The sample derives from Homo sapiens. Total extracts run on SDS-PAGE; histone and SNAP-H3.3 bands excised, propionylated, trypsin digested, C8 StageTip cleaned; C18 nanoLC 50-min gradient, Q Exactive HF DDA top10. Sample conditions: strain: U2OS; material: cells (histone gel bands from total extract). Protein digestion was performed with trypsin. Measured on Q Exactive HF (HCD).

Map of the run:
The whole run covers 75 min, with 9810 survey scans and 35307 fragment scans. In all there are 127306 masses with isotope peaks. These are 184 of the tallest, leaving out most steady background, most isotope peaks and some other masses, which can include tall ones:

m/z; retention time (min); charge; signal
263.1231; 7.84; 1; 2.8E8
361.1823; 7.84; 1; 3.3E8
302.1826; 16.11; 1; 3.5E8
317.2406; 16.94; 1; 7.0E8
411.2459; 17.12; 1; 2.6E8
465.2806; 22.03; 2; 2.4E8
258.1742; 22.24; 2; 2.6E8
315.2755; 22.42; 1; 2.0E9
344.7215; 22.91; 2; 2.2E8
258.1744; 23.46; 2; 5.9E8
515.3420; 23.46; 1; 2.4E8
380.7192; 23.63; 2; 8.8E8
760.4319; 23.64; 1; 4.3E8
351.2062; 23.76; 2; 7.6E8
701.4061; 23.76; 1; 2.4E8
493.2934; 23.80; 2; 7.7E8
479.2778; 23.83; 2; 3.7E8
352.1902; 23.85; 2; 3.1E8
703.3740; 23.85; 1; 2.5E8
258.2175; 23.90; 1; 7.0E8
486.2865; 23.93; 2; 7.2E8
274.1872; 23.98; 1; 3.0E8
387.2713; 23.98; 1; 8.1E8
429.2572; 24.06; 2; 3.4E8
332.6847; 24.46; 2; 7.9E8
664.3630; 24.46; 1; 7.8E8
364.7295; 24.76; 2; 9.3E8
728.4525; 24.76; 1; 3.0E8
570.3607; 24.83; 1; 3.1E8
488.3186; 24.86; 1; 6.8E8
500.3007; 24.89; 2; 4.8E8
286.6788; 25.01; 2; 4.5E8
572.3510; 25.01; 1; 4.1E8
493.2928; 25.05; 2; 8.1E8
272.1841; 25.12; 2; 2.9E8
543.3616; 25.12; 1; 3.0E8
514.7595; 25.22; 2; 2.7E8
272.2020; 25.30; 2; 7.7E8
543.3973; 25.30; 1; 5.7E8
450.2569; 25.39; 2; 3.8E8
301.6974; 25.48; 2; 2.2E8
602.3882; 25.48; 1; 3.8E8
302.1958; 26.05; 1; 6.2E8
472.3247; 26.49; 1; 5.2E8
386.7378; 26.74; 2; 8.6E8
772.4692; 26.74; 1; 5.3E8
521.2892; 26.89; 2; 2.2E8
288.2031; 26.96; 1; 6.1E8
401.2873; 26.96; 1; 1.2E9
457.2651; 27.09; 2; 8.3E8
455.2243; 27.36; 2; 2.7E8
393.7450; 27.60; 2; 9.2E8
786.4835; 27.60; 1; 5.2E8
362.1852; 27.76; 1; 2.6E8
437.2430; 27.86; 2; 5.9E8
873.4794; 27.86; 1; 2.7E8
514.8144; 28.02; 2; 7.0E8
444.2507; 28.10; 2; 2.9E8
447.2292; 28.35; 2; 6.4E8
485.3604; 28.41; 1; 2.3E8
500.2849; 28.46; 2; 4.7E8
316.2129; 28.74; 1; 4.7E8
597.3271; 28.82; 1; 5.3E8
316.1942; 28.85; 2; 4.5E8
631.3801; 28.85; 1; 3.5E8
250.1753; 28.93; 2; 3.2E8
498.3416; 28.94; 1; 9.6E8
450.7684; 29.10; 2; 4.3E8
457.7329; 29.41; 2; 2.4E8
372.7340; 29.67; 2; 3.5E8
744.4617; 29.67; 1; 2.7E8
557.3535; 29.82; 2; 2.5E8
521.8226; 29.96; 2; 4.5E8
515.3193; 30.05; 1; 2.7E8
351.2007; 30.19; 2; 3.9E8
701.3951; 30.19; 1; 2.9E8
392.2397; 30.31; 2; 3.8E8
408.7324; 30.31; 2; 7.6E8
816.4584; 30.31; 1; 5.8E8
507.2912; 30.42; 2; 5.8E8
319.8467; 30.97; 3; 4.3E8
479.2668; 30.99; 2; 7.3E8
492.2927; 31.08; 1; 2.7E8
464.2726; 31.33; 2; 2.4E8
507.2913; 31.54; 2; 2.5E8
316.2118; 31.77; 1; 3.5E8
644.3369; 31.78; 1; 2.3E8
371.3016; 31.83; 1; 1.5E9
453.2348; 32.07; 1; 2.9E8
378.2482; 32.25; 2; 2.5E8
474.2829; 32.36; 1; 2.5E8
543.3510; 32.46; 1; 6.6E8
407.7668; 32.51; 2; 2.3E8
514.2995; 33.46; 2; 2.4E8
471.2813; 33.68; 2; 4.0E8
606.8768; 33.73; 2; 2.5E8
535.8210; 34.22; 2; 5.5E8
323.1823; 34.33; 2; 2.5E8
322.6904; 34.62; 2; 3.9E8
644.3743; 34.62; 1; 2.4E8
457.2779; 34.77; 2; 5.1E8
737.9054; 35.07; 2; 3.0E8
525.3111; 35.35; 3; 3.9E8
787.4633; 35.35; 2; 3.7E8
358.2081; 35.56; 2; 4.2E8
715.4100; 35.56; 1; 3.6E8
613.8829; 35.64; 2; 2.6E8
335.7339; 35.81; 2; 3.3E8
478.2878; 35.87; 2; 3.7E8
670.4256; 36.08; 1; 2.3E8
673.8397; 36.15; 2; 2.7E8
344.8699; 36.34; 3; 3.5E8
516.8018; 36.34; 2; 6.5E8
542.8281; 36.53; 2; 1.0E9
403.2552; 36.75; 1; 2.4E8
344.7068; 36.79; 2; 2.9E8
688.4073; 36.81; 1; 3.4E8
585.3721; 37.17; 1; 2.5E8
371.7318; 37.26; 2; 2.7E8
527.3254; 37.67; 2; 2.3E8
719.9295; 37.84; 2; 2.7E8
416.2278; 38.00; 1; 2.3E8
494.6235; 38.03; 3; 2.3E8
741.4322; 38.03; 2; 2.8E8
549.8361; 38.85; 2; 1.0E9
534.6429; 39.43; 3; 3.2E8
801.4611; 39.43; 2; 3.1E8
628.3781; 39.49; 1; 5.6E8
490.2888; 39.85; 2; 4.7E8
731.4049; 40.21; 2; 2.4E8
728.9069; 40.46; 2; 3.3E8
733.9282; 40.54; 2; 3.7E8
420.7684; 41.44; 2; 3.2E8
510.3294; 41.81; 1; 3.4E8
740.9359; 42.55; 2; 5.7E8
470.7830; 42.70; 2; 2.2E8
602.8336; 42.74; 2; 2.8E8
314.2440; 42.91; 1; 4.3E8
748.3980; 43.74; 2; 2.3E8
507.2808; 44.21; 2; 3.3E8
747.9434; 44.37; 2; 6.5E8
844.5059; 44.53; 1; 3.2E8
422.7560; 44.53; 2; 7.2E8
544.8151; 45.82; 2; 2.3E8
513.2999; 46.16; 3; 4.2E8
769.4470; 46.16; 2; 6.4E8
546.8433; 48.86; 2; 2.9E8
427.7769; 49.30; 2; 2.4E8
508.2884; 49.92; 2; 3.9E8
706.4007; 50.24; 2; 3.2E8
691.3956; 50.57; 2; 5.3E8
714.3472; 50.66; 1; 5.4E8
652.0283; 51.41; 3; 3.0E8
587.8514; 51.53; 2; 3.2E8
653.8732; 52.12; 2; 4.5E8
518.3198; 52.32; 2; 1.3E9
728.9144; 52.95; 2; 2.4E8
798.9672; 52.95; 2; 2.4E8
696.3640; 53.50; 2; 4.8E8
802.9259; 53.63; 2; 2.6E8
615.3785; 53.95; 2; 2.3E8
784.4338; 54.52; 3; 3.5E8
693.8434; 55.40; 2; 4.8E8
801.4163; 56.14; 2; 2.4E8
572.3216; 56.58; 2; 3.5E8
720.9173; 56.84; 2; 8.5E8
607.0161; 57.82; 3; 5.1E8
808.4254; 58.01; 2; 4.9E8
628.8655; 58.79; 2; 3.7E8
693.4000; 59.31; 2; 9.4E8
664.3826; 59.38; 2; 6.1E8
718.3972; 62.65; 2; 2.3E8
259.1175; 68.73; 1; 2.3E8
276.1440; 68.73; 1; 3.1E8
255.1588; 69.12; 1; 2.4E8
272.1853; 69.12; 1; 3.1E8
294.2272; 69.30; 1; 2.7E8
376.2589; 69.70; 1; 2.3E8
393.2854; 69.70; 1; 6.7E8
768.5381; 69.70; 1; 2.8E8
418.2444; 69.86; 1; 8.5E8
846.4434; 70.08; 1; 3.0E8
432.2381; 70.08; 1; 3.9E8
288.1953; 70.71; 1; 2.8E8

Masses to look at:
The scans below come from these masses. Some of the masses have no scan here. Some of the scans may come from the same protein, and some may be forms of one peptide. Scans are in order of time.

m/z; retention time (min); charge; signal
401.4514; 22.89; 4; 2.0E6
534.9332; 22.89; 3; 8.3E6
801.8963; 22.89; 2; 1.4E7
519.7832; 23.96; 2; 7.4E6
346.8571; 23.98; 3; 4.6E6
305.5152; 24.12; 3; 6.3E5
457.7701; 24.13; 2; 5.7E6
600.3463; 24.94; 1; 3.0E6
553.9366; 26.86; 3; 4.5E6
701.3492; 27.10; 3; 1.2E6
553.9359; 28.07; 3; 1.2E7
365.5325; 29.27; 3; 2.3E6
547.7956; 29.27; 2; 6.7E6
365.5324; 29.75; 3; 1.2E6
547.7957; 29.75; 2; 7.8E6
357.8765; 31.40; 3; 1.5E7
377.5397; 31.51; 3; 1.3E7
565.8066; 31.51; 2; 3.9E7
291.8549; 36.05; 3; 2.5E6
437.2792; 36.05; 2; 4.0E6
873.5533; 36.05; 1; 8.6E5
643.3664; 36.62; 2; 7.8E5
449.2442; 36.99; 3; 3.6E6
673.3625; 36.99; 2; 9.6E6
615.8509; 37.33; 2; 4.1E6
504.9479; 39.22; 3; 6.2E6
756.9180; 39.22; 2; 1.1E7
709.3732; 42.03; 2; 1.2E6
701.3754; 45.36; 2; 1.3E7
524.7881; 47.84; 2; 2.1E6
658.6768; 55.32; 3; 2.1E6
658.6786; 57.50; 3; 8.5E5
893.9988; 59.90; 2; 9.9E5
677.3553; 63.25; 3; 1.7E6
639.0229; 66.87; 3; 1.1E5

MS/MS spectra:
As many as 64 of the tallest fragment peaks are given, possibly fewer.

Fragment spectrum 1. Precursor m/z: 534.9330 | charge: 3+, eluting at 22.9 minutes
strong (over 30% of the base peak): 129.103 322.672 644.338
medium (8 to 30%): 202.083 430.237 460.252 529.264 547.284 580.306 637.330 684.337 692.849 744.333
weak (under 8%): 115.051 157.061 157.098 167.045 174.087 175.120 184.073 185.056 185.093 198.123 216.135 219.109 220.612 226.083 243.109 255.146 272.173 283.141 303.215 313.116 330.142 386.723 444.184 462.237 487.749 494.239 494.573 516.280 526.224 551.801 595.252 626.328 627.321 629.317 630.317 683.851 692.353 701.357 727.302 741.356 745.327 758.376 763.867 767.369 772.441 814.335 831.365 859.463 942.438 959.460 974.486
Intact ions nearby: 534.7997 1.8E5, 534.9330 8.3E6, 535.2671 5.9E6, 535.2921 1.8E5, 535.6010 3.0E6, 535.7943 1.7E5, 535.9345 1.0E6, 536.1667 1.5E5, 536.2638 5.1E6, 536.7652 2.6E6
Fragment assignments: y1 +R = 175.120 | y2 +P = 272.173 | y4 +ST = 460.252 | y5 +S = 547.284 | y6 +P = 644.338 | y6++ = 322.672 | y7 +K = 772.441 | y7++ = 386.723 | y8 +S = 859.463 | y8++ = 430.237 | y9 +D = 974.486 | y9++ = 487.749 | y10++ +K = 551.801 | y11++ +G = 580.306 | y12++ +N = 637.330 | y13++ +Q = 701.357 | y14++ +N = 758.376 | b2 +SN = 202.083 | b3 +Q = 330.142 | b4 +N = 444.184 | b7 +GKD = 744.333 | b8 +S = 831.365 | b9 +K = 959.460 | y2-NH3 = 255.146 | y6-H2O = 626.328 | y6-NH3 = 627.321 | y13-H2O++ = 692.353 | y13-NH3++ = 692.849 | b2-H2O = 184.073 | b2-NH3 = 185.056 | b3-NH3 = 313.116 | b7-NH3 = 727.302 | b8-NH3 = 814.335 | b9-NH3 = 942.438 | a2 = 174.087 | precursor-NH3+++ = 529.264 | internal PS-CO = 157.098 | internal PS = 185.093 | internal SK-H2O = 198.123 | internal SK = 216.135 | internal NQ = 243.109
Ranking: {"SNQNGKDSKPSSTPR": "99%"}
Protein: Nucleophosmin (NPM1, P06748)

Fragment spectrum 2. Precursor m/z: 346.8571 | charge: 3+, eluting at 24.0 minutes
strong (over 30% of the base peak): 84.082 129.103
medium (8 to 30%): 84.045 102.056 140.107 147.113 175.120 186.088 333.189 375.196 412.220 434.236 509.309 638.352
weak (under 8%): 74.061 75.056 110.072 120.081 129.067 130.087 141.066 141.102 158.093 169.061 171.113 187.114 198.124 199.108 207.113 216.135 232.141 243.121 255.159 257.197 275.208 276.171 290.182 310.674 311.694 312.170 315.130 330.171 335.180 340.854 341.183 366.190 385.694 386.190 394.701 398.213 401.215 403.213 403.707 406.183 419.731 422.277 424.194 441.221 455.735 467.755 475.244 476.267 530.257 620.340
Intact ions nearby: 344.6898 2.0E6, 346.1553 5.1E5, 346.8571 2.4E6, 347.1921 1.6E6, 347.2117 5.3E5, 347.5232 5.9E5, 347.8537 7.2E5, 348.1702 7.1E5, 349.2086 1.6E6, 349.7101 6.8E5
Fragment assignments: y1 +K = 147.113 | y1++ = 74.061 | y2 +K = 275.208 | y3 +F = 422.277 | y4 +S = 509.309 | y4++ = 255.159 | y5 +E = 638.352 | y7++ +GQ = 412.220 | y8++ +K = 476.267 | b2 +SK = 216.135 | b4 +GQ = 401.215 | b5 +E = 530.257 | y1-H2O = 129.103 | y1-NH3 = 130.087 | y2-H2O = 257.197 | y5-H2O = 620.340 | y5-H2O++ = 310.674 | y6-NH3++ = 375.196 | y7-H2O++ = 403.213 | y7-NH3++ = 403.707 | y8-NH3++ = 467.755 | b2-H2O = 198.124 | b2-NH3 = 199.108 | precursor-H2O+++ = 340.854 | precursor-NH3+++ = 341.183 | internal GQE = 315.130 | immonium E-H2O = 84.045 | immonium K-NH3 = 84.082 | immonium E = 102.056 | immonium F = 120.081
Ranking: {"SKGQESFKK": "99%"}
Protein: Nucleophosmin (NPM1, P06748)

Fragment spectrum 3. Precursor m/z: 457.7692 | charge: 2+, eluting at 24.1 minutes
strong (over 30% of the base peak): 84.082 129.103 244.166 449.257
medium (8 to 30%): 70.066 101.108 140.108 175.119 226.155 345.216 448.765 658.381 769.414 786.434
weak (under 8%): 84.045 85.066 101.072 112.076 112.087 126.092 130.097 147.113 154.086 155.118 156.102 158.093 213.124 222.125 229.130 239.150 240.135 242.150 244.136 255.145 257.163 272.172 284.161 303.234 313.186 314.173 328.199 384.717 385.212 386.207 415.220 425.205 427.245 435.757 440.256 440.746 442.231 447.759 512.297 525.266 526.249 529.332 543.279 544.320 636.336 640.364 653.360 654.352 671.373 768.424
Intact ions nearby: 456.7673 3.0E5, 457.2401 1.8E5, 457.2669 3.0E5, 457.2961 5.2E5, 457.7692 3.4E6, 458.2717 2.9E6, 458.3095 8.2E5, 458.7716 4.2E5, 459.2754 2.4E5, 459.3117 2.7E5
Fragment assignments: y1 +K = 147.113 | y2 +P = 244.166 | y3 +T = 345.216 | y4 +K[+56.0262] = 529.332 | y5 +E = 658.381 | y6 +Q = 786.434 | b2 +KQ = 257.163 | b3 +E = 386.207 | b5 +K[+56.0262]T = 671.373 | b6 +P = 768.424 | b6++ = 384.717 | y1-H2O = 129.103 | y2-H2O = 226.155 | y5-H2O = 640.364 | y6-NH3 = 769.414 | y6-NH3++ = 385.212 | b2-H2O = 239.150 | b2-NH3 = 240.135 | b5-H2O = 653.360 | b5-NH3 = 654.352 | a1 = 101.108 | precursor-H2O++ = 448.765 | precursor-NH3++ = 449.257 | internal EK[+56.0262] = 314.173 | internal EK[+56.0262]T = 415.220 | internal QEK[+56.0262] = 442.231 | internal QEK[+56.0262]T = 543.279 | immonium P = 70.066 | immonium E-H2O = 84.045 | immonium K-NH3 = 84.082 | immonium Q = 101.072
Ranking: {"KQEK[+56.0262]TPK": "90%"}
Protein: Nucleophosmin (NPM1, P06748) (or a close relative)

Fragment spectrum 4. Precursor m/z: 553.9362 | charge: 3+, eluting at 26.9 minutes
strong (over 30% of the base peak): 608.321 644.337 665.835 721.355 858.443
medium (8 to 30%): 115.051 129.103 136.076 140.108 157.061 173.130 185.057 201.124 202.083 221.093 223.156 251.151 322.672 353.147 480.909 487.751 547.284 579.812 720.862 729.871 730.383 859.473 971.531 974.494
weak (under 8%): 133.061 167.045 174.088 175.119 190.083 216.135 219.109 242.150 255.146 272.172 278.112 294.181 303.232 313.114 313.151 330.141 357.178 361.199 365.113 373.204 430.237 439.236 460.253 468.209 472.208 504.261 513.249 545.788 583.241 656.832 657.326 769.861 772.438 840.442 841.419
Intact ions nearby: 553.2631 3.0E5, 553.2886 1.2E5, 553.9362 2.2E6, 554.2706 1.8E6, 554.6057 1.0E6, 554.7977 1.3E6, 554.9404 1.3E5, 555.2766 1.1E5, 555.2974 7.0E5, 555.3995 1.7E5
Fragment assignments: y1 +R = 175.119 | y2 +P = 272.172 | y4 +ST = 460.253 | y5 +S = 547.284 | y6 +P = 644.337 | y6++ = 322.672 | y7 +K = 772.438 | y8 +S = 859.473 | y8++ = 430.237 | y9 +D = 974.494 | y9++ = 487.751 | y12++ +NGK[+57.0215] = 665.835 | y13++ +Q = 729.871 | b2 +SN = 202.083 | b3 +Q = 330.141 | y2-NH3 = 255.146 | y12-H2O++ = 656.832 | y12-NH3++ = 657.326 | y13-H2O++ = 720.862 | y13-NH3++ = 721.355 | b2-NH3 = 185.057 | b3-NH3 = 313.114 | a2 = 174.088 | internal SK = 216.135
Ranking: {"SNQNGK[+57.0215]DSKPSSTPR": "40%"}
Protein: Nucleophosmin (NPM1, P06748), if the peptide is right

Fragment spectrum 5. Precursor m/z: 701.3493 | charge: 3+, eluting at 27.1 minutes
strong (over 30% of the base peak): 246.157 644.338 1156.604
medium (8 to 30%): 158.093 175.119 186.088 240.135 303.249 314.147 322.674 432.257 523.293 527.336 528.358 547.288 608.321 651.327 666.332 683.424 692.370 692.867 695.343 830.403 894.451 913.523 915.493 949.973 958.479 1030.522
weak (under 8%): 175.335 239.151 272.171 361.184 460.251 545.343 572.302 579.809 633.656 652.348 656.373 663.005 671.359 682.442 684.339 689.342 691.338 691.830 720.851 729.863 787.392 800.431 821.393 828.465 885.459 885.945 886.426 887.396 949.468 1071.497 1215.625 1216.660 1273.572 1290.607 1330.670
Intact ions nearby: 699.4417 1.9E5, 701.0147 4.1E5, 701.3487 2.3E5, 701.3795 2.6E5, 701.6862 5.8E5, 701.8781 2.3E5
Fragment assignments: y1 +R = 175.119 | y2 +P = 272.171 | y4 +ST = 460.251 | y5 +S = 547.288 | y6 +P = 644.338 | y6++ = 322.674 | y7 +K[+56.0262] = 828.465 | y8 +S = 915.493 | y9 +D = 1030.522 | y10++ +K = 579.809 | y11 +G = 1215.625 | y11++ = 608.321 | y12 +N[+0.9840] = 1330.670 | y13++ +Q = 729.863 | y15++ +SN = 830.403 | y16++ +K = 894.451 | y17++ +Q = 958.479 | y18+++ +A = 663.005 | b2 +NA = 186.088 | b3 +Q = 314.147 | b12 = 1273.572 | b15++ +K[+56.0262]PS = 821.393 | y16-H2O++ = 885.459 | y16-NH3++ = 885.945 | y17-H2O++ = 949.468 | y17-NH3++ = 949.973 | b13-NH3++ = 720.851 | a2 = 158.093 | precursor-NH3+++ = 695.343
Ranking: {"NAQKSNQN[+0.9840]GKDSK[+56.0262]PSSTPR via the M+1 peak": "90%"}
Protein: Nucleophosmin (NPM1, P06748)

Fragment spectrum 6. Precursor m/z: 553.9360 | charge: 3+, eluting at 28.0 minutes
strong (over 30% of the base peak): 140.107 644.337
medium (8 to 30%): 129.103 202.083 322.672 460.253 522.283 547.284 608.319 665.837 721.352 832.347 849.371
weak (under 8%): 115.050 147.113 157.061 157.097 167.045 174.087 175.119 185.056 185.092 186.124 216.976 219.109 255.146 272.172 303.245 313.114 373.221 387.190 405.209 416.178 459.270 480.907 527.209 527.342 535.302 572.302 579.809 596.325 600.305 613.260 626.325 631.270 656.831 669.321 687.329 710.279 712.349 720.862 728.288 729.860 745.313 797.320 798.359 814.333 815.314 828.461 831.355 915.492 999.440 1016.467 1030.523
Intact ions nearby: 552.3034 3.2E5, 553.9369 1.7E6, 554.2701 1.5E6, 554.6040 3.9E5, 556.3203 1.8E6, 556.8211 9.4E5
Compared with scan 1, the neutral mass is about 57.01 Da heavier. The peaks in common include scan 1's b2, b8, y1, y2, y4, y5, y6 and y6++. Shifted by that mass, divided by the ion's charge: scan 1's b9 to 1016.467, y12++ to 665.837, y13++ to 729.860.
Fragment assignments: y1 +R = 175.119 | y2 +P = 272.172 | y3 +T = 373.221 | y4 +S = 460.253 | y5 +S = 547.284 | y6 +P = 644.337 | y6++ = 322.672 | y12++ = 665.837 | y13++ +Q = 729.860 | b2 +SN = 202.083 | b8 = 831.355 | b8++ = 416.178 | b9 +K[+57.0215] = 1016.467 | y2-NH3 = 255.146 | y6-H2O = 626.325 | y11-NH3++ = 600.305 | y12-H2O++ = 656.831 | y13-H2O++ = 720.862 | y13-NH3++ = 721.352 | b2-NH3 = 185.056 | b3-NH3 = 313.114 | b8-NH3 = 814.333 | b9-NH3 = 999.440 | a2 = 174.087 | internal PS-CO = 157.097 | internal PS = 185.092 | internal GK = 186.124
Ranking: {"SNQNGKDSK[+57.0215]PSSTPR": "80%", "SNQNGK[+57.0215]DSKPSSTPR": "5%"}
The site of the modification is ambiguous.
Protein: Nucleophosmin (NPM1, P06748)

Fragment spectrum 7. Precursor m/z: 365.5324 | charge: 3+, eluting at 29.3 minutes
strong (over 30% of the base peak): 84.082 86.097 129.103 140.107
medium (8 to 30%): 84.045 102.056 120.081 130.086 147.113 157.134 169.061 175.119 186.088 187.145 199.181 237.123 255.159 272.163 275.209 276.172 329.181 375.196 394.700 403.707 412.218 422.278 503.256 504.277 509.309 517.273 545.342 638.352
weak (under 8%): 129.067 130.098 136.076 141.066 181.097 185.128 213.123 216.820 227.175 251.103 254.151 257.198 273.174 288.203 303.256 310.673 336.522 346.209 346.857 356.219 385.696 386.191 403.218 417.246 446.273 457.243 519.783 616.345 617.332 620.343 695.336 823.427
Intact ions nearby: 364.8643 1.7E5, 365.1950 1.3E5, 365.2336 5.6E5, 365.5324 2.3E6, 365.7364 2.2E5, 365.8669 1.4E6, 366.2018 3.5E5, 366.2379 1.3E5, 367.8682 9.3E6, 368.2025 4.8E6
Against scan 2, this peptide measures about 56.03 Da heavier. The peaks in common include that scan's y1, y2, y3, y4, y4++, y5 and y7++. Shifted by that mass, divided by the ion's charge: scan 2's b2 to 272.163, b4 to 457.243, y8++ to 504.277.
Fragment assignments: y1 +K = 147.113 | y2 +K = 275.209 | y3 +F = 422.278 | y4 +S = 509.309 | y4++ = 255.159 | y5 +E = 638.352 | y7 +GQ = 823.427 | y7++ = 412.218 | y8++ +K[+56.0262] = 504.277 | y8+++ = 336.522 | b2 +SK[+56.0262] = 272.163 | b3 +G = 329.181 | b4 +Q = 457.243 | y1-H2O = 129.103 | y1-NH3 = 130.086 | y2-H2O = 257.198 | y5-H2O = 620.343 | y5-H2O++ = 310.673 | y6-NH3++ = 375.196 | y7-H2O++ = 403.218 | y7-NH3++ = 403.707 | b2-H2O = 254.151 | immonium E-H2O = 84.045 | immonium K-NH3 = 84.082 | immonium E = 102.056 | immonium F = 120.081
Ranking: {"SK[+56.0262]GQESFKK": "90%"}
Protein: Nucleophosmin (NPM1, P06748)

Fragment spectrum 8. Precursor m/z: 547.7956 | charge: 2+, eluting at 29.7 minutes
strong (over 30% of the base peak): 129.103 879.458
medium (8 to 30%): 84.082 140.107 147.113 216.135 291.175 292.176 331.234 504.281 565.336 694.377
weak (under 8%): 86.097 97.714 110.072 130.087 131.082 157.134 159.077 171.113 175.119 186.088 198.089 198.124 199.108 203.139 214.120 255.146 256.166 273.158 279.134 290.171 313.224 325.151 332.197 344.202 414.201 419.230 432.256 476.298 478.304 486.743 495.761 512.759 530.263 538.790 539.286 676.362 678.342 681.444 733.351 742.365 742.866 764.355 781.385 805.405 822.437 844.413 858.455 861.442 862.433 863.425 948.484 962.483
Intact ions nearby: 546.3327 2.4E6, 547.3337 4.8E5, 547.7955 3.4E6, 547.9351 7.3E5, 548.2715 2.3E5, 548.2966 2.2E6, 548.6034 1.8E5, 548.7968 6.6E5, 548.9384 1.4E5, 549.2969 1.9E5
Relative to scan 2, the neutral mass is about 56.03 Da heavier. The peaks in common include scan 2's b2, b5 and y1. Shifted by that mass, divided by the ion's charge: scan 2's y2 to 331.234, y3 to 478.304, y4 to 565.336, y5 to 694.377, y8++ to 504.281.
Fragment assignments: y1 +K = 147.113 | y2 +K[+56.0262] = 331.234 | y3 +F = 478.304 | y4 +S = 565.336 | y5 +E = 694.377 | y6 +Q = 822.437 | y7 +G = 879.458 | y8++ +K = 504.281 | b2 +SK = 216.135 | b3 +G = 273.158 | b5 +QE = 530.263 | b7 +SF = 764.355 | b8 +K[+56.0262] = 948.484 | y1-H2O = 129.103 | y1-NH3 = 130.087 | y2-H2O = 313.224 | y5-H2O = 676.362 | y6-NH3 = 805.405 | y7-H2O = 861.442 | y7-NH3 = 862.433 | b2-H2O = 198.124 | b2-NH3 = 199.108 | b3-H2O = 255.146 | precursor-H2O++ = 538.790 | precursor-NH3++ = 539.286 | internal GQ = 186.088 | internal FK[+56.0262] = 332.197 | internal SFK[+56.0262] = 419.230 | immonium K-NH3 = 84.082
Ranking: {"SKGQESFK[+56.0262]K": "90%"}
Protein: Nucleophosmin (NPM1, P06748)

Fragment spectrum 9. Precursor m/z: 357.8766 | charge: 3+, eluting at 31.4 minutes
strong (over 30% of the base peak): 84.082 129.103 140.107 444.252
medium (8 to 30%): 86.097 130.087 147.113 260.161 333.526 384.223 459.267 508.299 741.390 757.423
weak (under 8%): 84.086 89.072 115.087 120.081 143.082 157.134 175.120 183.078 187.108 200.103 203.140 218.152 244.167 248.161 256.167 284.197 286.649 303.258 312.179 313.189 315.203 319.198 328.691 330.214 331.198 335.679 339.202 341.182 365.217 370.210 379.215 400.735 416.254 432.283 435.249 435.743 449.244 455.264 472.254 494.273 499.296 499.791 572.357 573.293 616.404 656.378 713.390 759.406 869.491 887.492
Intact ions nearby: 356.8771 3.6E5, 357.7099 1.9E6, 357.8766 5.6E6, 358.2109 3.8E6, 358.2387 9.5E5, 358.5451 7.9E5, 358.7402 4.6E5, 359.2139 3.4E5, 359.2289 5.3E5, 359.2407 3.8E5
Fragment assignments: y1 +K = 147.113 | y2 +A = 218.152 | y3 +P = 315.203 | y4 +T = 416.254 | y7++ +IRD = 400.735 | y8 +S = 887.492 | y8++ = 444.252 | b5 = 656.378 | b5++ = 328.691 | b6 +T = 757.423 | b6++ = 379.215 | y1-H2O = 129.103 | y1-NH3 = 130.087 | y6-NH3++ = 335.679 | y8-H2O = 869.491 | y8-H2O++ = 435.249 | y8-NH3++ = 435.743 | b6-H2O++ = 370.210 | a1 = 157.134 | a2 = 244.167 | internal SIRD = 472.254 | immonium K-NH3 = 84.082 | immonium L/I = 86.097
Ranking: {"K[+56.0262]SIRDTPAK": "80%", "[+56.0262]-KSIRDTPAK": "10%"}
The site of the modification is ambiguous.
Protein: Nucleophosmin (NPM1, P06748)

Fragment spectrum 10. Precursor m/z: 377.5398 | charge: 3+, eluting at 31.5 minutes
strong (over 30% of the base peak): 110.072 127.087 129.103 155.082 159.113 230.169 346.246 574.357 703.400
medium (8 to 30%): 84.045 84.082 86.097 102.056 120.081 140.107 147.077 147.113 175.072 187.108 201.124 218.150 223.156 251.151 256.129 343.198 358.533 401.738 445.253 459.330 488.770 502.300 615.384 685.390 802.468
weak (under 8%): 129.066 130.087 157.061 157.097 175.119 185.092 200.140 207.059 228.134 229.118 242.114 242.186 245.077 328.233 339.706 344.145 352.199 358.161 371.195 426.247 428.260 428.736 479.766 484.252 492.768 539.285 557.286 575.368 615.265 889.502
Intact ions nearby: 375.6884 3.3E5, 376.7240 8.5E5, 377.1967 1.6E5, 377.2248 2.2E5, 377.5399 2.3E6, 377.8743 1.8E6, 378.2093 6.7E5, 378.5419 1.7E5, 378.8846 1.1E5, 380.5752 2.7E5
Fragment assignments: y1 +K = 147.113 | y2 +A = 218.150 | y3 +K = 346.246 | y4 +I = 459.330 | y4++ = 230.169 | y5 +D = 574.357 | y6 +E = 703.400 | y6++ = 352.199 | y7 +V = 802.468 | y7++ = 401.738 | y8 +S = 889.502 | y8++ = 445.253 | y9++ +S = 488.770 | y10+++ +P = 358.533 | b2 +GP = 155.082 | b3 +S = 242.114 | y1-H2O = 129.103 | y1-NH3 = 130.087 | y2-H2O = 200.140 | y2-NH3 = 201.124 | y3-H2O = 328.233 | y6-H2O = 685.390 | y6-H2O++ = 343.198 | y9-H2O++ = 479.766 | a2 = 127.087 | internal SS-CO = 147.077 | internal SS-H2O = 157.061 | internal PS-CO = 157.097 | internal SV-CO = 159.113 | internal SS = 175.072 | internal PS = 185.092 | internal SV = 187.108 | internal VE = 229.118 | internal IK = 242.186 | internal ED = 245.077 | internal VED = 344.145 | internal EDI = 358.161 | internal PSSV = 371.195 | internal PSSVED = 615.265 | immonium E-H2O = 84.045 | immonium K-NH3 = 84.082 | immonium L/I = 86.097 | immonium E = 102.056
Ranking: {"GPSSVEDIKAK": "99%"}
Protein: Nucleophosmin (NPM1, P06748)

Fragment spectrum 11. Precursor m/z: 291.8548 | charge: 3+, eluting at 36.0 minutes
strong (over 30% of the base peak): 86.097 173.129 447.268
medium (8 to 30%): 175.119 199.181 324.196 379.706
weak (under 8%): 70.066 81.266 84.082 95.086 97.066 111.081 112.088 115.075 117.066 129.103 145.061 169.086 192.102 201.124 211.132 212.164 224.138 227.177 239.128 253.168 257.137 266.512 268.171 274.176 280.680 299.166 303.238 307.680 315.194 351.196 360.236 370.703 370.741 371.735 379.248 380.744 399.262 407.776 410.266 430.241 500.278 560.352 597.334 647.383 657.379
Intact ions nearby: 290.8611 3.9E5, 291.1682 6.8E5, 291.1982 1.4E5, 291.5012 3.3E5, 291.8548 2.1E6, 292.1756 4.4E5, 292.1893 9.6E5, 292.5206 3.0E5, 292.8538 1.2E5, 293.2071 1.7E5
Fragment assignments: y1 +R = 175.119 | y3 +GK = 360.236 | y4 +S = 447.268 | y4++ = 224.138 | y5 +I = 560.352 | y5++ = 280.680 | y6 +S = 647.383 | y6++ = 324.196 | b2 +LL = 227.177 | y4-NH3 = 430.241 | y6-H2O++ = 315.194 | y7-H2O++ = 371.735 | a2 = 199.181 | internal SG-CO = 117.066 | internal SG = 145.061 | internal LS-CO = 173.129 | internal LS = 201.124 | immonium K-NH3 = 84.082 | immonium L/I = 86.097 | immonium R-NH3 = 112.088
Ranking: {"LLSISGKR": "99%"}
Protein: Nucleophosmin (NPM1, P06748)

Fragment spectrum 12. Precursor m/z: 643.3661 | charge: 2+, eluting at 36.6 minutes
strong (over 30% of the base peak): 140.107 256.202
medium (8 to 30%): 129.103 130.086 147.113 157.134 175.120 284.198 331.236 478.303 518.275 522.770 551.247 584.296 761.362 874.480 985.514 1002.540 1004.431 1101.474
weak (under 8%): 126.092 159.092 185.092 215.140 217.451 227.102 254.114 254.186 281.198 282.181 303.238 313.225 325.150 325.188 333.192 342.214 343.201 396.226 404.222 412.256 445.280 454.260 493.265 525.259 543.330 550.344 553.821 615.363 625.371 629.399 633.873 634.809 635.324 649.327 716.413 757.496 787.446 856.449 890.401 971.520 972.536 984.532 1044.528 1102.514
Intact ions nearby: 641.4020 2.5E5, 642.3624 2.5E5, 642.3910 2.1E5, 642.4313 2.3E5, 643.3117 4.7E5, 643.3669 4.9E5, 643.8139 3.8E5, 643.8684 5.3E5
Fragment assignments: y1 +K = 147.113 | y2 +K[+56.0262] = 331.236 | y3 +F = 478.303 | y4 +H = 615.363 | y5 +T = 716.413 | y6 +A = 787.446 | y7 +S = 874.480 | y8 +Q = 1002.540 | b2 +K[+56.0262]V = 284.198 | b3 +Q = 412.256 | y1-H2O = 129.103 | y1-NH3 = 130.086 | y2-H2O = 313.225 | y8-H2O = 984.532 | y8-NH3 = 985.514 | y8-NH3++ = 493.265 | a1 = 157.134 | a2 = 256.202
Ranking: {"K[+56.0262]VQSATHFK[+56.0262]K": "90%"}
Protein: Vacuolar protein sorting-associated protein 4A (VPS4A, Q9UN37) (or a close relative)

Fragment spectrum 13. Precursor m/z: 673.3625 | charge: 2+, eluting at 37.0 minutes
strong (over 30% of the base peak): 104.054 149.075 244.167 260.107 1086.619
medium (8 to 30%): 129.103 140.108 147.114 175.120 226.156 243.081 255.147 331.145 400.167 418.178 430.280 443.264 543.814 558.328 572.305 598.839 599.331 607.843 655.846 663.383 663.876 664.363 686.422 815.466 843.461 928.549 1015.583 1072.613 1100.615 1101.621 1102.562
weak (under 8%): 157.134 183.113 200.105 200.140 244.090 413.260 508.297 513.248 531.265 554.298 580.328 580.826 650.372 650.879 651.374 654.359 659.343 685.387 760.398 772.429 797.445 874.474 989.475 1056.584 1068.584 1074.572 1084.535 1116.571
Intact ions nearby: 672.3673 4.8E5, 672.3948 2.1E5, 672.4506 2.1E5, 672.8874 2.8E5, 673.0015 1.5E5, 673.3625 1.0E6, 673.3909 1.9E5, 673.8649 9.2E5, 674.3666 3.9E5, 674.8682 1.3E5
Fragment assignments: y1 +K = 147.114 | y2 +P = 244.167 | y6 = 558.328 | y7 +K = 686.422 | y8 +E = 815.466 | y9 +I = 928.549 | y10 +S = 1015.583 | y10++ = 508.297 | y11 +A = 1086.619 | y11++ = 543.814 | y12++ +Q = 607.843 | b2 +MQ = 260.107 | b3 +A = 331.145 | b4 +S = 418.178 | b5 +I = 531.265 | b10 = 989.475 | b11 +L = 1102.562 | y1-H2O = 129.103 | y2-H2O = 226.156 | y12-H2O++ = 598.839 | y12-NH3++ = 599.331 | b2-NH3 = 243.081 | b4-H2O = 400.167 | b5-H2O = 513.248 | a11 = 1074.572 | precursor-H2O++ = 664.363 | internal QA = 200.105 | immonium M = 104.054
Ranking: {"MQASIEKGGSLPK": "99%"}
Protein: Nucleophosmin (NPM1, P06748)

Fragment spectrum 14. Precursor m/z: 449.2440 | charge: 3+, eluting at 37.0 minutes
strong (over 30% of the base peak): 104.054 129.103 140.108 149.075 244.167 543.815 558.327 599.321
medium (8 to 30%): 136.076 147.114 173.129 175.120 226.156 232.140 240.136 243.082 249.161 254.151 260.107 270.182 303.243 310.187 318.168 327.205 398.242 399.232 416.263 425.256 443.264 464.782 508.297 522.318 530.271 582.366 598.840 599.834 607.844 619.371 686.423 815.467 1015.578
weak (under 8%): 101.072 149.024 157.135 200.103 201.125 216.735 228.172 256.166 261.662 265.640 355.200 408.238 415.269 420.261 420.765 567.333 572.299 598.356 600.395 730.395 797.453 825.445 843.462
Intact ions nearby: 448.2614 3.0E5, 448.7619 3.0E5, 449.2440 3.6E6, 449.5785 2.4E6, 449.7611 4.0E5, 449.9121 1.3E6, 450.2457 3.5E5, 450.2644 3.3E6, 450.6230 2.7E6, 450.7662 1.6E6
The same neutral mass as scan 13, at another charge and at about the same time. Shared peaks include that scan's y2, y6, y7, y8, y10, y10++, y11++ and y12++.
Fragment assignments: y1 +K = 147.114 | y2 +P = 244.167 | y6 = 558.327 | y7 +K = 686.423 | y8 +E = 815.467 | y8++ = 408.238 | y9++ +I = 464.782 | y10 +S = 1015.578 | y10++ = 508.297 | y11++ +A = 543.815 | y12++ +Q = 607.844 | b2 +MQ = 260.107 | y1-H2O = 129.103 | y2-H2O = 226.156 | y8-H2O = 797.453 | y8-H2O++ = 399.232 | y12-H2O++ = 598.840 | b2-NH3 = 243.082 | internal SI-CO = 173.129 | internal QA = 200.103 | internal SI = 201.125 | internal GSLP = 355.200 | immonium Q = 101.072 | immonium M = 104.054
Ranking: {"MQASIEKGGSLPK": "99%"}
Protein: Nucleophosmin (NPM1, P06748)

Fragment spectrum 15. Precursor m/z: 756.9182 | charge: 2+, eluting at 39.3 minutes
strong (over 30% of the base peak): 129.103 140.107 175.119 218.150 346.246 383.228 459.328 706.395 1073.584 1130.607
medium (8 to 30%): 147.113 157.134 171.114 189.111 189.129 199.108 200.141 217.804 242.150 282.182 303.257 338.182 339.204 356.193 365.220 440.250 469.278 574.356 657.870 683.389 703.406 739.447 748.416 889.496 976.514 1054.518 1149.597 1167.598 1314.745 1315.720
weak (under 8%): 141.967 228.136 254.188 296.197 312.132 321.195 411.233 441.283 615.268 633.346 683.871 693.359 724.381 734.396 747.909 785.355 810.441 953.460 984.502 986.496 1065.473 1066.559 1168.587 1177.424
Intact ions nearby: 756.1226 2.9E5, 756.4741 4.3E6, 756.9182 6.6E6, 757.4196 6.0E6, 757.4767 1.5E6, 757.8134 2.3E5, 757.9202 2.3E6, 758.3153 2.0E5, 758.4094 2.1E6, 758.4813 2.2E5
Compared with scan 10, this peptide measures about 382.22 Da heavier. Shared peaks include that scan's y1, y2, y3, y4, y5, y6 and y8.
Fragment assignments: y1 +K = 147.113 | y2 +A = 218.150 | y3 +K = 346.246 | y4 +I = 459.328 | y5 +D = 574.356 | y6 +E = 703.406 | y8 +SV = 889.496 | y9 +S = 976.514 | y10 +P = 1073.584 | y11 +G = 1130.607 | y12 +K[+56.0262] = 1314.745 | y12++ = 657.870 | y13++ +P = 706.395 | b2 +TP = 199.108 | b3 +K[+56.0262] = 383.228 | b4 +G = 440.250 | b7++ +PSS = 356.193 | b8 +V = 810.441 | b10 +ED = 1054.518 | b11 +I = 1167.598 | b13++ +KA = 683.871 | y1-H2O = 129.103 | y2-H2O = 200.141 | b3-H2O = 365.220 | b7-H2O = 693.359 | b11-H2O = 1149.597 | a2 = 171.114 | precursor-H2O++ = 747.909 | precursor-NH3++ = 748.416 | internal K[+56.0262]G = 242.150 | internal PK[+56.0262]-CO = 254.188 | internal PK[+56.0262] = 282.182 | internal PK[+56.0262]G = 339.204 | internal PSSVED = 615.268
Ranking: {"TPK[+56.0262]GPSSVEDIKAK": "90%"}
Protein: Nucleophosmin (NPM1, P06748)

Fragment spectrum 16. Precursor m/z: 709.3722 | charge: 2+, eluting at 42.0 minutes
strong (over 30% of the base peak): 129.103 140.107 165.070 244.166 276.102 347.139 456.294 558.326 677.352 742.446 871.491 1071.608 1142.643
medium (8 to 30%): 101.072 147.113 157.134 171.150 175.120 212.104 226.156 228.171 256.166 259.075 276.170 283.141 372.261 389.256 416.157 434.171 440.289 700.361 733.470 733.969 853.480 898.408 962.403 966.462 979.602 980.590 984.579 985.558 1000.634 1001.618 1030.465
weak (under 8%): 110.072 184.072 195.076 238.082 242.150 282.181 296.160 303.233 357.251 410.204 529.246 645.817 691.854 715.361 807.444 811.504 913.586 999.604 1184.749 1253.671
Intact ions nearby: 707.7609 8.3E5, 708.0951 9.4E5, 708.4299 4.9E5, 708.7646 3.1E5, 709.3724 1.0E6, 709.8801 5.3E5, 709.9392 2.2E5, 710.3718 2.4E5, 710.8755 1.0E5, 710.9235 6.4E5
Against scan 13, this peptide measures about 72.02 Da heavier. The peaks in common include scan 13's y1, y2 and y6.
Fragment assignments: y1 +K = 147.113 | y2 +P = 244.166 | y3 +L = 357.251 | y6 +GGS = 558.326 | y7 +K[+56.0262] = 742.446 | y8 +E = 871.491 | y9 +I = 984.579 | y10 +S = 1071.608 | y11 +A = 1142.643 | b2 +M[+15.9949]Q = 276.102 | b3 +A = 347.139 | b4 +S = 434.171 | y1-H2O = 129.103 | y2-H2O = 226.156 | y8-H2O = 853.480 | y12-NH3 = 1253.671 | b2-CH4SO = 212.104 | b2-NH3 = 259.075 | b3-CH4SO = 283.141 | b4-H2O = 416.157 | b5-H2O = 529.246 | internal K[+56.0262]G = 242.150 | immonium Q = 101.072
Ranking: {"M[+15.9949]QASIEK[+56.0262]GGSLPK": "90%"}
Protein: Nucleophosmin (NPM1, P06748)

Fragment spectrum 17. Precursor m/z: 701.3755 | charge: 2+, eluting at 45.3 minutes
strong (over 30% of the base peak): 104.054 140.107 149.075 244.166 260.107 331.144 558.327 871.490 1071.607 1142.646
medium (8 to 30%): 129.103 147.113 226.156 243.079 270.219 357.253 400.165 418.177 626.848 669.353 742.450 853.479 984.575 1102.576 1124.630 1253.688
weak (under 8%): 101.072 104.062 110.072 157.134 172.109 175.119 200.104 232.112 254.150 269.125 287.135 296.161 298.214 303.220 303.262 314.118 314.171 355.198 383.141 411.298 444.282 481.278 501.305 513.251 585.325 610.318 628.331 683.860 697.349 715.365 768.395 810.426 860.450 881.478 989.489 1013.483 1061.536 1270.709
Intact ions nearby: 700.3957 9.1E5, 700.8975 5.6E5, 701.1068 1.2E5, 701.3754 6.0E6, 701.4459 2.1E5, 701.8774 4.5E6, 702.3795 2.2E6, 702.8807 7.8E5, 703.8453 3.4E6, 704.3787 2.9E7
Relative to scan 16, the neutral mass is about 15.99 Da lighter. Recurring here: that scan's y2, y3, y6, y7, y8, y9, y10 and y11. Moved by the same mass: that scan's b2 to 260.107, b3 to 331.144, b4 to 418.177.
Fragment assignments: y1 +K = 147.113 | y2 +P = 244.166 | y3 +L = 357.253 | y4 +S = 444.282 | y5 +G = 501.305 | y6 +G = 558.327 | y7 +K[+56.0262] = 742.450 | y8 +E = 871.490 | y9 +I = 984.575 | y10 +S = 1071.607 | y11 +A = 1142.646 | y12 +Q = 1270.709 | b2 +MQ = 260.107 | b3 +A = 331.144 | b4 +S = 418.177 | y1-H2O = 129.103 | y2-H2O = 226.156 | y8-H2O = 853.479 | y11-H2O = 1124.630 | y12-NH3 = 1253.688 | y12-H2O++ = 626.848 | b2-NH3 = 243.079 | b3-NH3 = 314.118 | b4-H2O = 400.165 | b5-H2O = 513.251 | a2 = 232.112 | internal QA-CO = 172.109 | internal QA = 200.104 | internal QAS-H2O = 269.125 | internal QAS = 287.135 | internal EK[+56.0262]-H2O = 296.161 | internal EK[+56.0262] = 314.171 | internal GSLP = 355.198 | immonium Q = 101.072 | immonium M = 104.054
Ranking: {"MQASIEK[+56.0262]GGSLPK": "90%"}
Protein: Nucleophosmin (NPM1, P06748)

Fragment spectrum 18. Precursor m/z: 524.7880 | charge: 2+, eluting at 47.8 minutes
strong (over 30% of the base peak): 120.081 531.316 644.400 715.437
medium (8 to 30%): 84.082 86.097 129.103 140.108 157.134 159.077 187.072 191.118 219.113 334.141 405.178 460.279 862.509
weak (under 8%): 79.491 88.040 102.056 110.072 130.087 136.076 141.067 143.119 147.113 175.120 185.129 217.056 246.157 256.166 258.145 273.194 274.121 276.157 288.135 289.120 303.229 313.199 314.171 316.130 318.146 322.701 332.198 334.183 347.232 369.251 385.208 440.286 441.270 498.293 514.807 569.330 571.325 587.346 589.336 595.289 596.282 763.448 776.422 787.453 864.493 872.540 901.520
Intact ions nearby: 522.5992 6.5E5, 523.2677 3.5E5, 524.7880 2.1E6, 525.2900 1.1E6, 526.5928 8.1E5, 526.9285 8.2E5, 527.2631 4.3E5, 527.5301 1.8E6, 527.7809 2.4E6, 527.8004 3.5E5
Fragment assignments: y1 +K = 147.113 | y2 +E = 276.157 | y3 +K[+56.0262] = 460.279 | y4 +A = 531.316 | y5 +L = 644.400 | y5++ = 322.701 | y6 +A = 715.437 | y7 +F = 862.509 | b2 +DA = 187.072 | b3 +F = 334.141 | b4 +A = 405.178 | y1-H2O = 129.103 | y1-NH3 = 130.087 | y2-H2O = 258.145 | b3-H2O = 316.130 | a1 = 88.040 | a2 = 159.077 | internal AL-CO = 157.134 | internal AL = 185.129 | internal AF-CO = 191.118 | internal AF = 219.113 | internal AK[+56.0262] = 256.166 | internal K[+56.0262]E = 314.171 | internal FAL = 332.198 | internal LAK[+56.0262] = 369.251 | internal AK[+56.0262]E = 385.208 | internal ALAK[+56.0262] = 440.286 | internal LAK[+56.0262]E = 498.293 | immonium K-NH3 = 84.082 | immonium L/I = 86.097 | immonium E = 102.056 | immonium F = 120.081
Ranking: {"DAFALAK[+56.0262]EK": "90%"}
Protein: 26S proteasome regulatory subunit 6A (PSMC3, P17980)

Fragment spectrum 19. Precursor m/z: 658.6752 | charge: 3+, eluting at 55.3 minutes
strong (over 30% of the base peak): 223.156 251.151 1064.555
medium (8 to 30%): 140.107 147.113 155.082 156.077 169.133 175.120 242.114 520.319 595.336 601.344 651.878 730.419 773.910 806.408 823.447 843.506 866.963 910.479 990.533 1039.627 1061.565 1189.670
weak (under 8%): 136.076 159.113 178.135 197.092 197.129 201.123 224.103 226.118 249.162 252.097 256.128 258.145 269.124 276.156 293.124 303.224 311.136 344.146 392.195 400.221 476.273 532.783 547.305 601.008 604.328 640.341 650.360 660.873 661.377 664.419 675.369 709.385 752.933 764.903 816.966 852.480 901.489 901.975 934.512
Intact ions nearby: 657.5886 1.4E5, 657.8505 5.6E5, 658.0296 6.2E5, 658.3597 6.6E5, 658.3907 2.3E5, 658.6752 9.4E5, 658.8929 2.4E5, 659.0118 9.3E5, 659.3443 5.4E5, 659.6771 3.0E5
Compared with scan 10, this peptide measures about 843.41 Da heavier. Recurring here: scan 10's b2, b3 and y1. Moved by the same mass, divided by the ion's charge: that scan's y2 to 1061.565 (y9 here), y3 to 1189.670 (y10 here), y4++ to 651.878 (y11++ here), y6++ to 773.910 (y13++ here), y7++ to 823.447 (y14++ here).
Fragment assignments: y1 +K = 147.113 | y2 +E = 276.156 | y4 +SI = 476.273 | y5 +A = 547.305 | y6 +Q = 675.369 | y7 +M = 806.408 | y8 +K[+56.0262] = 990.533 | y9 +A = 1061.565 | y10 +K = 1189.670 | y10++ = 595.336 | y11++ +I = 651.878 | y12++ +D = 709.385 | y13++ +E = 773.910 | y14++ +V = 823.447 | y15++ +S = 866.963 | y16++ +S = 910.479 | b2 +GP = 155.082 | b3 +S = 242.114 | y2-H2O = 258.145 | y13-H2O++ = 764.903 | b3-H2O = 224.103 | b4-H2O = 311.136 | internal VED = 344.146 | internal QASI = 400.221
Ranking: {"GPSSVEDIKAK[+56.0262]MQASIEK": "85%"}
Protein: Nucleophosmin (NPM1, P06748)

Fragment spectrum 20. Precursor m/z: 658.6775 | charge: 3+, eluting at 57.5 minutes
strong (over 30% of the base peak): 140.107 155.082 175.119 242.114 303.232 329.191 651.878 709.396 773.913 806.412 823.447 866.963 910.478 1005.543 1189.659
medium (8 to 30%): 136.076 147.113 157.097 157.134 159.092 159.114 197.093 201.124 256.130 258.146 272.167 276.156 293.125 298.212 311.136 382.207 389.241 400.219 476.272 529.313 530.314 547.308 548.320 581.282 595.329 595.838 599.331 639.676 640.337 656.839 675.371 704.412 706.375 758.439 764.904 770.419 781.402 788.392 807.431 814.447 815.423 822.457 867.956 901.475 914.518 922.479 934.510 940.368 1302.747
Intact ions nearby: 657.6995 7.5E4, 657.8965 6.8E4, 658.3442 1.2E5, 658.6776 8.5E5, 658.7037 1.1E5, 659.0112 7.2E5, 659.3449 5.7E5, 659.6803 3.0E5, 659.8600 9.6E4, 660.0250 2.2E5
The same precursor as scan 19, but 2 min later. A modification may sit on another residue here, which would move the fragments between the two sites. Recurring here: that scan's y7, y10, y11++, y12++, y13++, y14++, y15++ and y16++.
Fragment assignments: y1 +K = 147.113 | y2 +E = 276.156 | y3 +I = 389.241 | y4 +S = 476.272 | y5 +A = 547.308 | y6 +Q = 675.371 | y7 +M = 806.412 | y8 +K = 934.510 | y9 +A = 1005.543 | y10 +K[+56.0262] = 1189.659 | y11 +I = 1302.747 | y11++ = 651.878 | y12++ +D = 709.396 | y13++ +E = 773.913 | y14++ +V = 823.447 | y15++ +S = 866.963 | y16++ +S = 910.478 | y17+++ +P = 639.676 | b2 +GP = 155.082 | b3 +S = 242.114 | y2-H2O = 258.146 | y7-H2O = 788.392 | y13-H2O++ = 764.904 | y14-H2O++ = 814.447 | y16-H2O++ = 901.475 | b4-H2O = 311.136 | internal SI = 201.124 | internal IK[+56.0262] = 298.212 | internal QASI = 400.219
Ranking: {"GPSSVEDIK[+56.0262]AKMQASIEK": "90%"}
Protein: Nucleophosmin (NPM1, P06748)

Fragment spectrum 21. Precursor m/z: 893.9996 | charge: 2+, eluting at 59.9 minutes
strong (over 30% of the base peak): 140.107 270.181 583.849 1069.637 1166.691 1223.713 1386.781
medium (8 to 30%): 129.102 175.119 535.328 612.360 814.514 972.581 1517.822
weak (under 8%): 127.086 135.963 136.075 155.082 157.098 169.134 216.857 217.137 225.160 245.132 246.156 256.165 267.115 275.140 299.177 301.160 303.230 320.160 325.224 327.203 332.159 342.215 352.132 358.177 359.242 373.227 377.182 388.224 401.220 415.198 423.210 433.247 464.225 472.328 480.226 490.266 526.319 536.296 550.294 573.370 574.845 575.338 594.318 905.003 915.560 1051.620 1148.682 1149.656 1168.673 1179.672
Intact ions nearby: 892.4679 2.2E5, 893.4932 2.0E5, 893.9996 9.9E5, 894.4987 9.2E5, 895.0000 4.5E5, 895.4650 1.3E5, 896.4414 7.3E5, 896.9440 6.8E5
Fragment assignments: y1 +R = 175.119 | y2 +A = 246.156 | y3 +L = 359.242 | y4 +L = 472.328 | y5 +T = 573.370 | y7 +GK[+56.0262] = 814.514 | y8 +T = 915.560 | y9 +G = 972.581 | y10 +P = 1069.637 | y10++ = 535.328 | y11 +P = 1166.691 | y11++ = 583.849 | y12 +G = 1223.713 | y12++ = 612.360 | y13 +Y = 1386.781 | y14 +M = 1517.822 | b2 +GV = 157.098 | b3 +L = 270.181 | b4 +M = 401.220 | y3-NH3 = 342.215 | y10-H2O = 1051.620 | y10-H2O++ = 526.319 | y11-H2O = 1148.682 | y11-NH3 = 1149.656 | y11-H2O++ = 574.845 | y11-NH3++ = 575.338 | a2 = 129.102 | a4 = 373.227 | internal GP-CO = 127.086 | internal GP = 155.082 | internal LM-CO = 217.137 | internal LM = 245.132 | internal MYG = 352.132 | internal YGPP = 415.198 | immonium Y = 136.075
Ranking: {"GVLMYGPPGTGK[+56.0262]TLLAR": "90%"}
Protein: 26S proteasome regulatory subunit 6A (PSMC3, P17980)

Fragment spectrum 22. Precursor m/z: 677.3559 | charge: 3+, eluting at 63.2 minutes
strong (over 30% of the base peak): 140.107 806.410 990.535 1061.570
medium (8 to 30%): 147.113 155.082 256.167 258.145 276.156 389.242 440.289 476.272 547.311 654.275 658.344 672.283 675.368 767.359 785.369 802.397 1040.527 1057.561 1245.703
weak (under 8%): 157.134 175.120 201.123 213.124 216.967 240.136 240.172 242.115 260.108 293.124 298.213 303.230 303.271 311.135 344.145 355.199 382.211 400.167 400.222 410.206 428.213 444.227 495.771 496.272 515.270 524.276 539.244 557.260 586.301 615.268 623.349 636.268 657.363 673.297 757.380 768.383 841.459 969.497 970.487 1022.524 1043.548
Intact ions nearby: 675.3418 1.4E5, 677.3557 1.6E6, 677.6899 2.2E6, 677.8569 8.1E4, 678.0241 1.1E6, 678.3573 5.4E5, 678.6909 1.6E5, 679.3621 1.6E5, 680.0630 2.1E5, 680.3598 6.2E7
Compared with scan 20, the neutral mass is about 56.04 Da heavier. Recurring here: scan 20's b3, y1, y2, y3, y4, y5, y6 and y7. Moved by the same mass: scan 20's y8 to 990.535, y9 to 1061.570, y10 to 1245.703.
Fragment assignments: y1 +K = 147.113 | y2 +E = 276.156 | y3 +I = 389.242 | y4 +S = 476.272 | y5 +A = 547.311 | y6 +Q = 675.368 | y7 +M = 806.410 | y8 +K[+56.0262] = 990.535 | y8++ = 495.771 | y9 +A = 1061.570 | y10 +K[+56.0262] = 1245.703 | y10++ = 623.349 | b2 +GP = 155.082 | b3 +S = 242.115 | b5 +SV = 428.213 | b6 +E = 557.260 | b7 +D = 672.283 | b8 +I = 785.369 | b9 +K[+56.0262] = 969.497 | b10 +A = 1040.527 | y2-H2O = 258.145 | y6-H2O = 657.363 | y6-NH3 = 658.344 | y9-H2O = 1043.548 | b4-H2O = 311.135 | b5-H2O = 410.206 | b6-H2O = 539.244 | b7-H2O = 654.275 | b8-H2O = 767.359 | b10-H2O = 1022.524 | a5 = 400.222 | a8 = 757.380 | internal SI = 201.123 | internal K[+56.0262]A = 256.167 | internal MQ = 260.108 | internal IK[+56.0262] = 298.213 | internal VED = 344.145 | internal K[+56.0262]AK[+56.0262] = 440.289 | internal K[+56.0262]MQ = 444.227 | internal AK[+56.0262]MQ = 515.270 | internal PSSVED = 615.268
Ranking: {"GPSSVEDIK[+56.0262]AK[+56.0262]MQASIEK": "90%"}
Protein: Nucleophosmin (NPM1, P06748)

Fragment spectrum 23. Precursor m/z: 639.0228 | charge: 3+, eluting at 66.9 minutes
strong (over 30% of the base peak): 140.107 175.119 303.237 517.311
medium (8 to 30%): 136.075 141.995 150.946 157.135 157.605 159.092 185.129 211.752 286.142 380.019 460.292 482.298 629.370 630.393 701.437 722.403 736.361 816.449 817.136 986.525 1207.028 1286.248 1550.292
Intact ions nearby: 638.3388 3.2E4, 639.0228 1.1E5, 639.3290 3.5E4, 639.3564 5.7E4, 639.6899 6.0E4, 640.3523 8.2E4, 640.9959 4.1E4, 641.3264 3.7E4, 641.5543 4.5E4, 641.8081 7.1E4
Fragment assignments: y1 +R = 175.119 | y3 +TK[+56.0262] = 460.292 | y4 +G = 517.311 | y5 +I = 630.393 | y6 +A = 701.437 | y7 +D = 816.449 | b5 = 482.298 | b6 +F = 629.370 | b9 +IDE = 986.525 | internal AI-CO = 157.135 | internal AI = 185.129
Ranking: {"APSIIFIDELDAIGTK[+56.0262]R": "90%"}
Protein: 26S proteasome regulatory subunit 6A (PSMC3, P17980)

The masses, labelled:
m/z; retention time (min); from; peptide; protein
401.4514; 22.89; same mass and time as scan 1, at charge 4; SNQNGKDSKPSSTPR; NPM1
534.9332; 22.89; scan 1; SNQNGKDSKPSSTPR; NPM1
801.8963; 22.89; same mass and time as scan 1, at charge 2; SNQNGKDSKPSSTPR; NPM1
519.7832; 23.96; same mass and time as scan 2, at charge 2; SKGQESFKK; NPM1
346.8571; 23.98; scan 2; SKGQESFKK; NPM1
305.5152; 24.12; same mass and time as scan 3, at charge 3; KQEK[+56.0262]TPK; NPM1 (or a close relative)
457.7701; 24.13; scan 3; KQEK[+56.0262]TPK; NPM1 (or a close relative)
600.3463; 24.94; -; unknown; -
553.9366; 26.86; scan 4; SNQNGK[+57.0215]DSKPSSTPR (only a guess); NPM1, if the peptide is right
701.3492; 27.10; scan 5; NAQKSNQN[+0.9840]GKDSK[+56.0262]PSSTPR via the M+1 peak; NPM1
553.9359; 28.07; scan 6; SNQNGKDSK[+57.0215]PSSTPR (site uncertain); NPM1
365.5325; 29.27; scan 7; SK[+56.0262]GQESFKK; NPM1
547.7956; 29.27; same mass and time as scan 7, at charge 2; SK[+56.0262]GQESFKK; NPM1
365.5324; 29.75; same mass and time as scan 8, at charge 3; SKGQESFK[+56.0262]K; NPM1
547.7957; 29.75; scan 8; SKGQESFK[+56.0262]K; NPM1
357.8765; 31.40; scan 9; K[+56.0262]SIRDTPAK (site uncertain); NPM1
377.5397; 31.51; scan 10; GPSSVEDIKAK; NPM1
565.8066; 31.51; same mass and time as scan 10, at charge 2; GPSSVEDIKAK; NPM1
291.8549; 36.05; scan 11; LLSISGKR; NPM1
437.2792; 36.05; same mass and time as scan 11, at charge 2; LLSISGKR; NPM1
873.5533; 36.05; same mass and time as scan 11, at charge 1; LLSISGKR; NPM1
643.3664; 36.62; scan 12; K[+56.0262]VQSATHFK[+56.0262]K; VPS4A (or a close relative)
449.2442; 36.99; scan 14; MQASIEKGGSLPK; NPM1
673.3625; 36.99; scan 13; MQASIEKGGSLPK; NPM1
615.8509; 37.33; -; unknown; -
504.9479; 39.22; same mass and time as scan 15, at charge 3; TPK[+56.0262]GPSSVEDIKAK; NPM1
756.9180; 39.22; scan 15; TPK[+56.0262]GPSSVEDIKAK; NPM1
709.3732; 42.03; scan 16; M[+15.9949]QASIEK[+56.0262]GGSLPK; NPM1
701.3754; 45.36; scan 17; MQASIEK[+56.0262]GGSLPK; NPM1
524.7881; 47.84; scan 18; DAFALAK[+56.0262]EK; PSMC3
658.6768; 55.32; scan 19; GPSSVEDIKAK[+56.0262]MQASIEK; NPM1
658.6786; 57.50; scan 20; GPSSVEDIK[+56.0262]AKMQASIEK; NPM1
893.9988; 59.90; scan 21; GVLMYGPPGTGK[+56.0262]TLLAR; PSMC3
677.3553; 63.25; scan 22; GPSSVEDIK[+56.0262]AK[+56.0262]MQASIEK; NPM1
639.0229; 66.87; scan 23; APSIIFIDELDAIGTK[+56.0262]R; PSMC3

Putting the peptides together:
- Scans 1, 2, 3, 5, 6, 7, 8, 9, 10, 11, 13, 14, 15, 16, 17, 19, 20 and 22: 10 peptides of Nucleophosmin (NPM1, P06748). These scans cover residues 135-142 and 194-263 of its 294 residues. 1 of the peptides could also come from a close relative. Scan 4 may belong here too.
- Scans 18, 21 and 23: 3 peptides of 26S proteasome regulatory subunit 6A (PSMC3, P17980). These scans cover residues 222-238 and 270-295 of its 439 residues.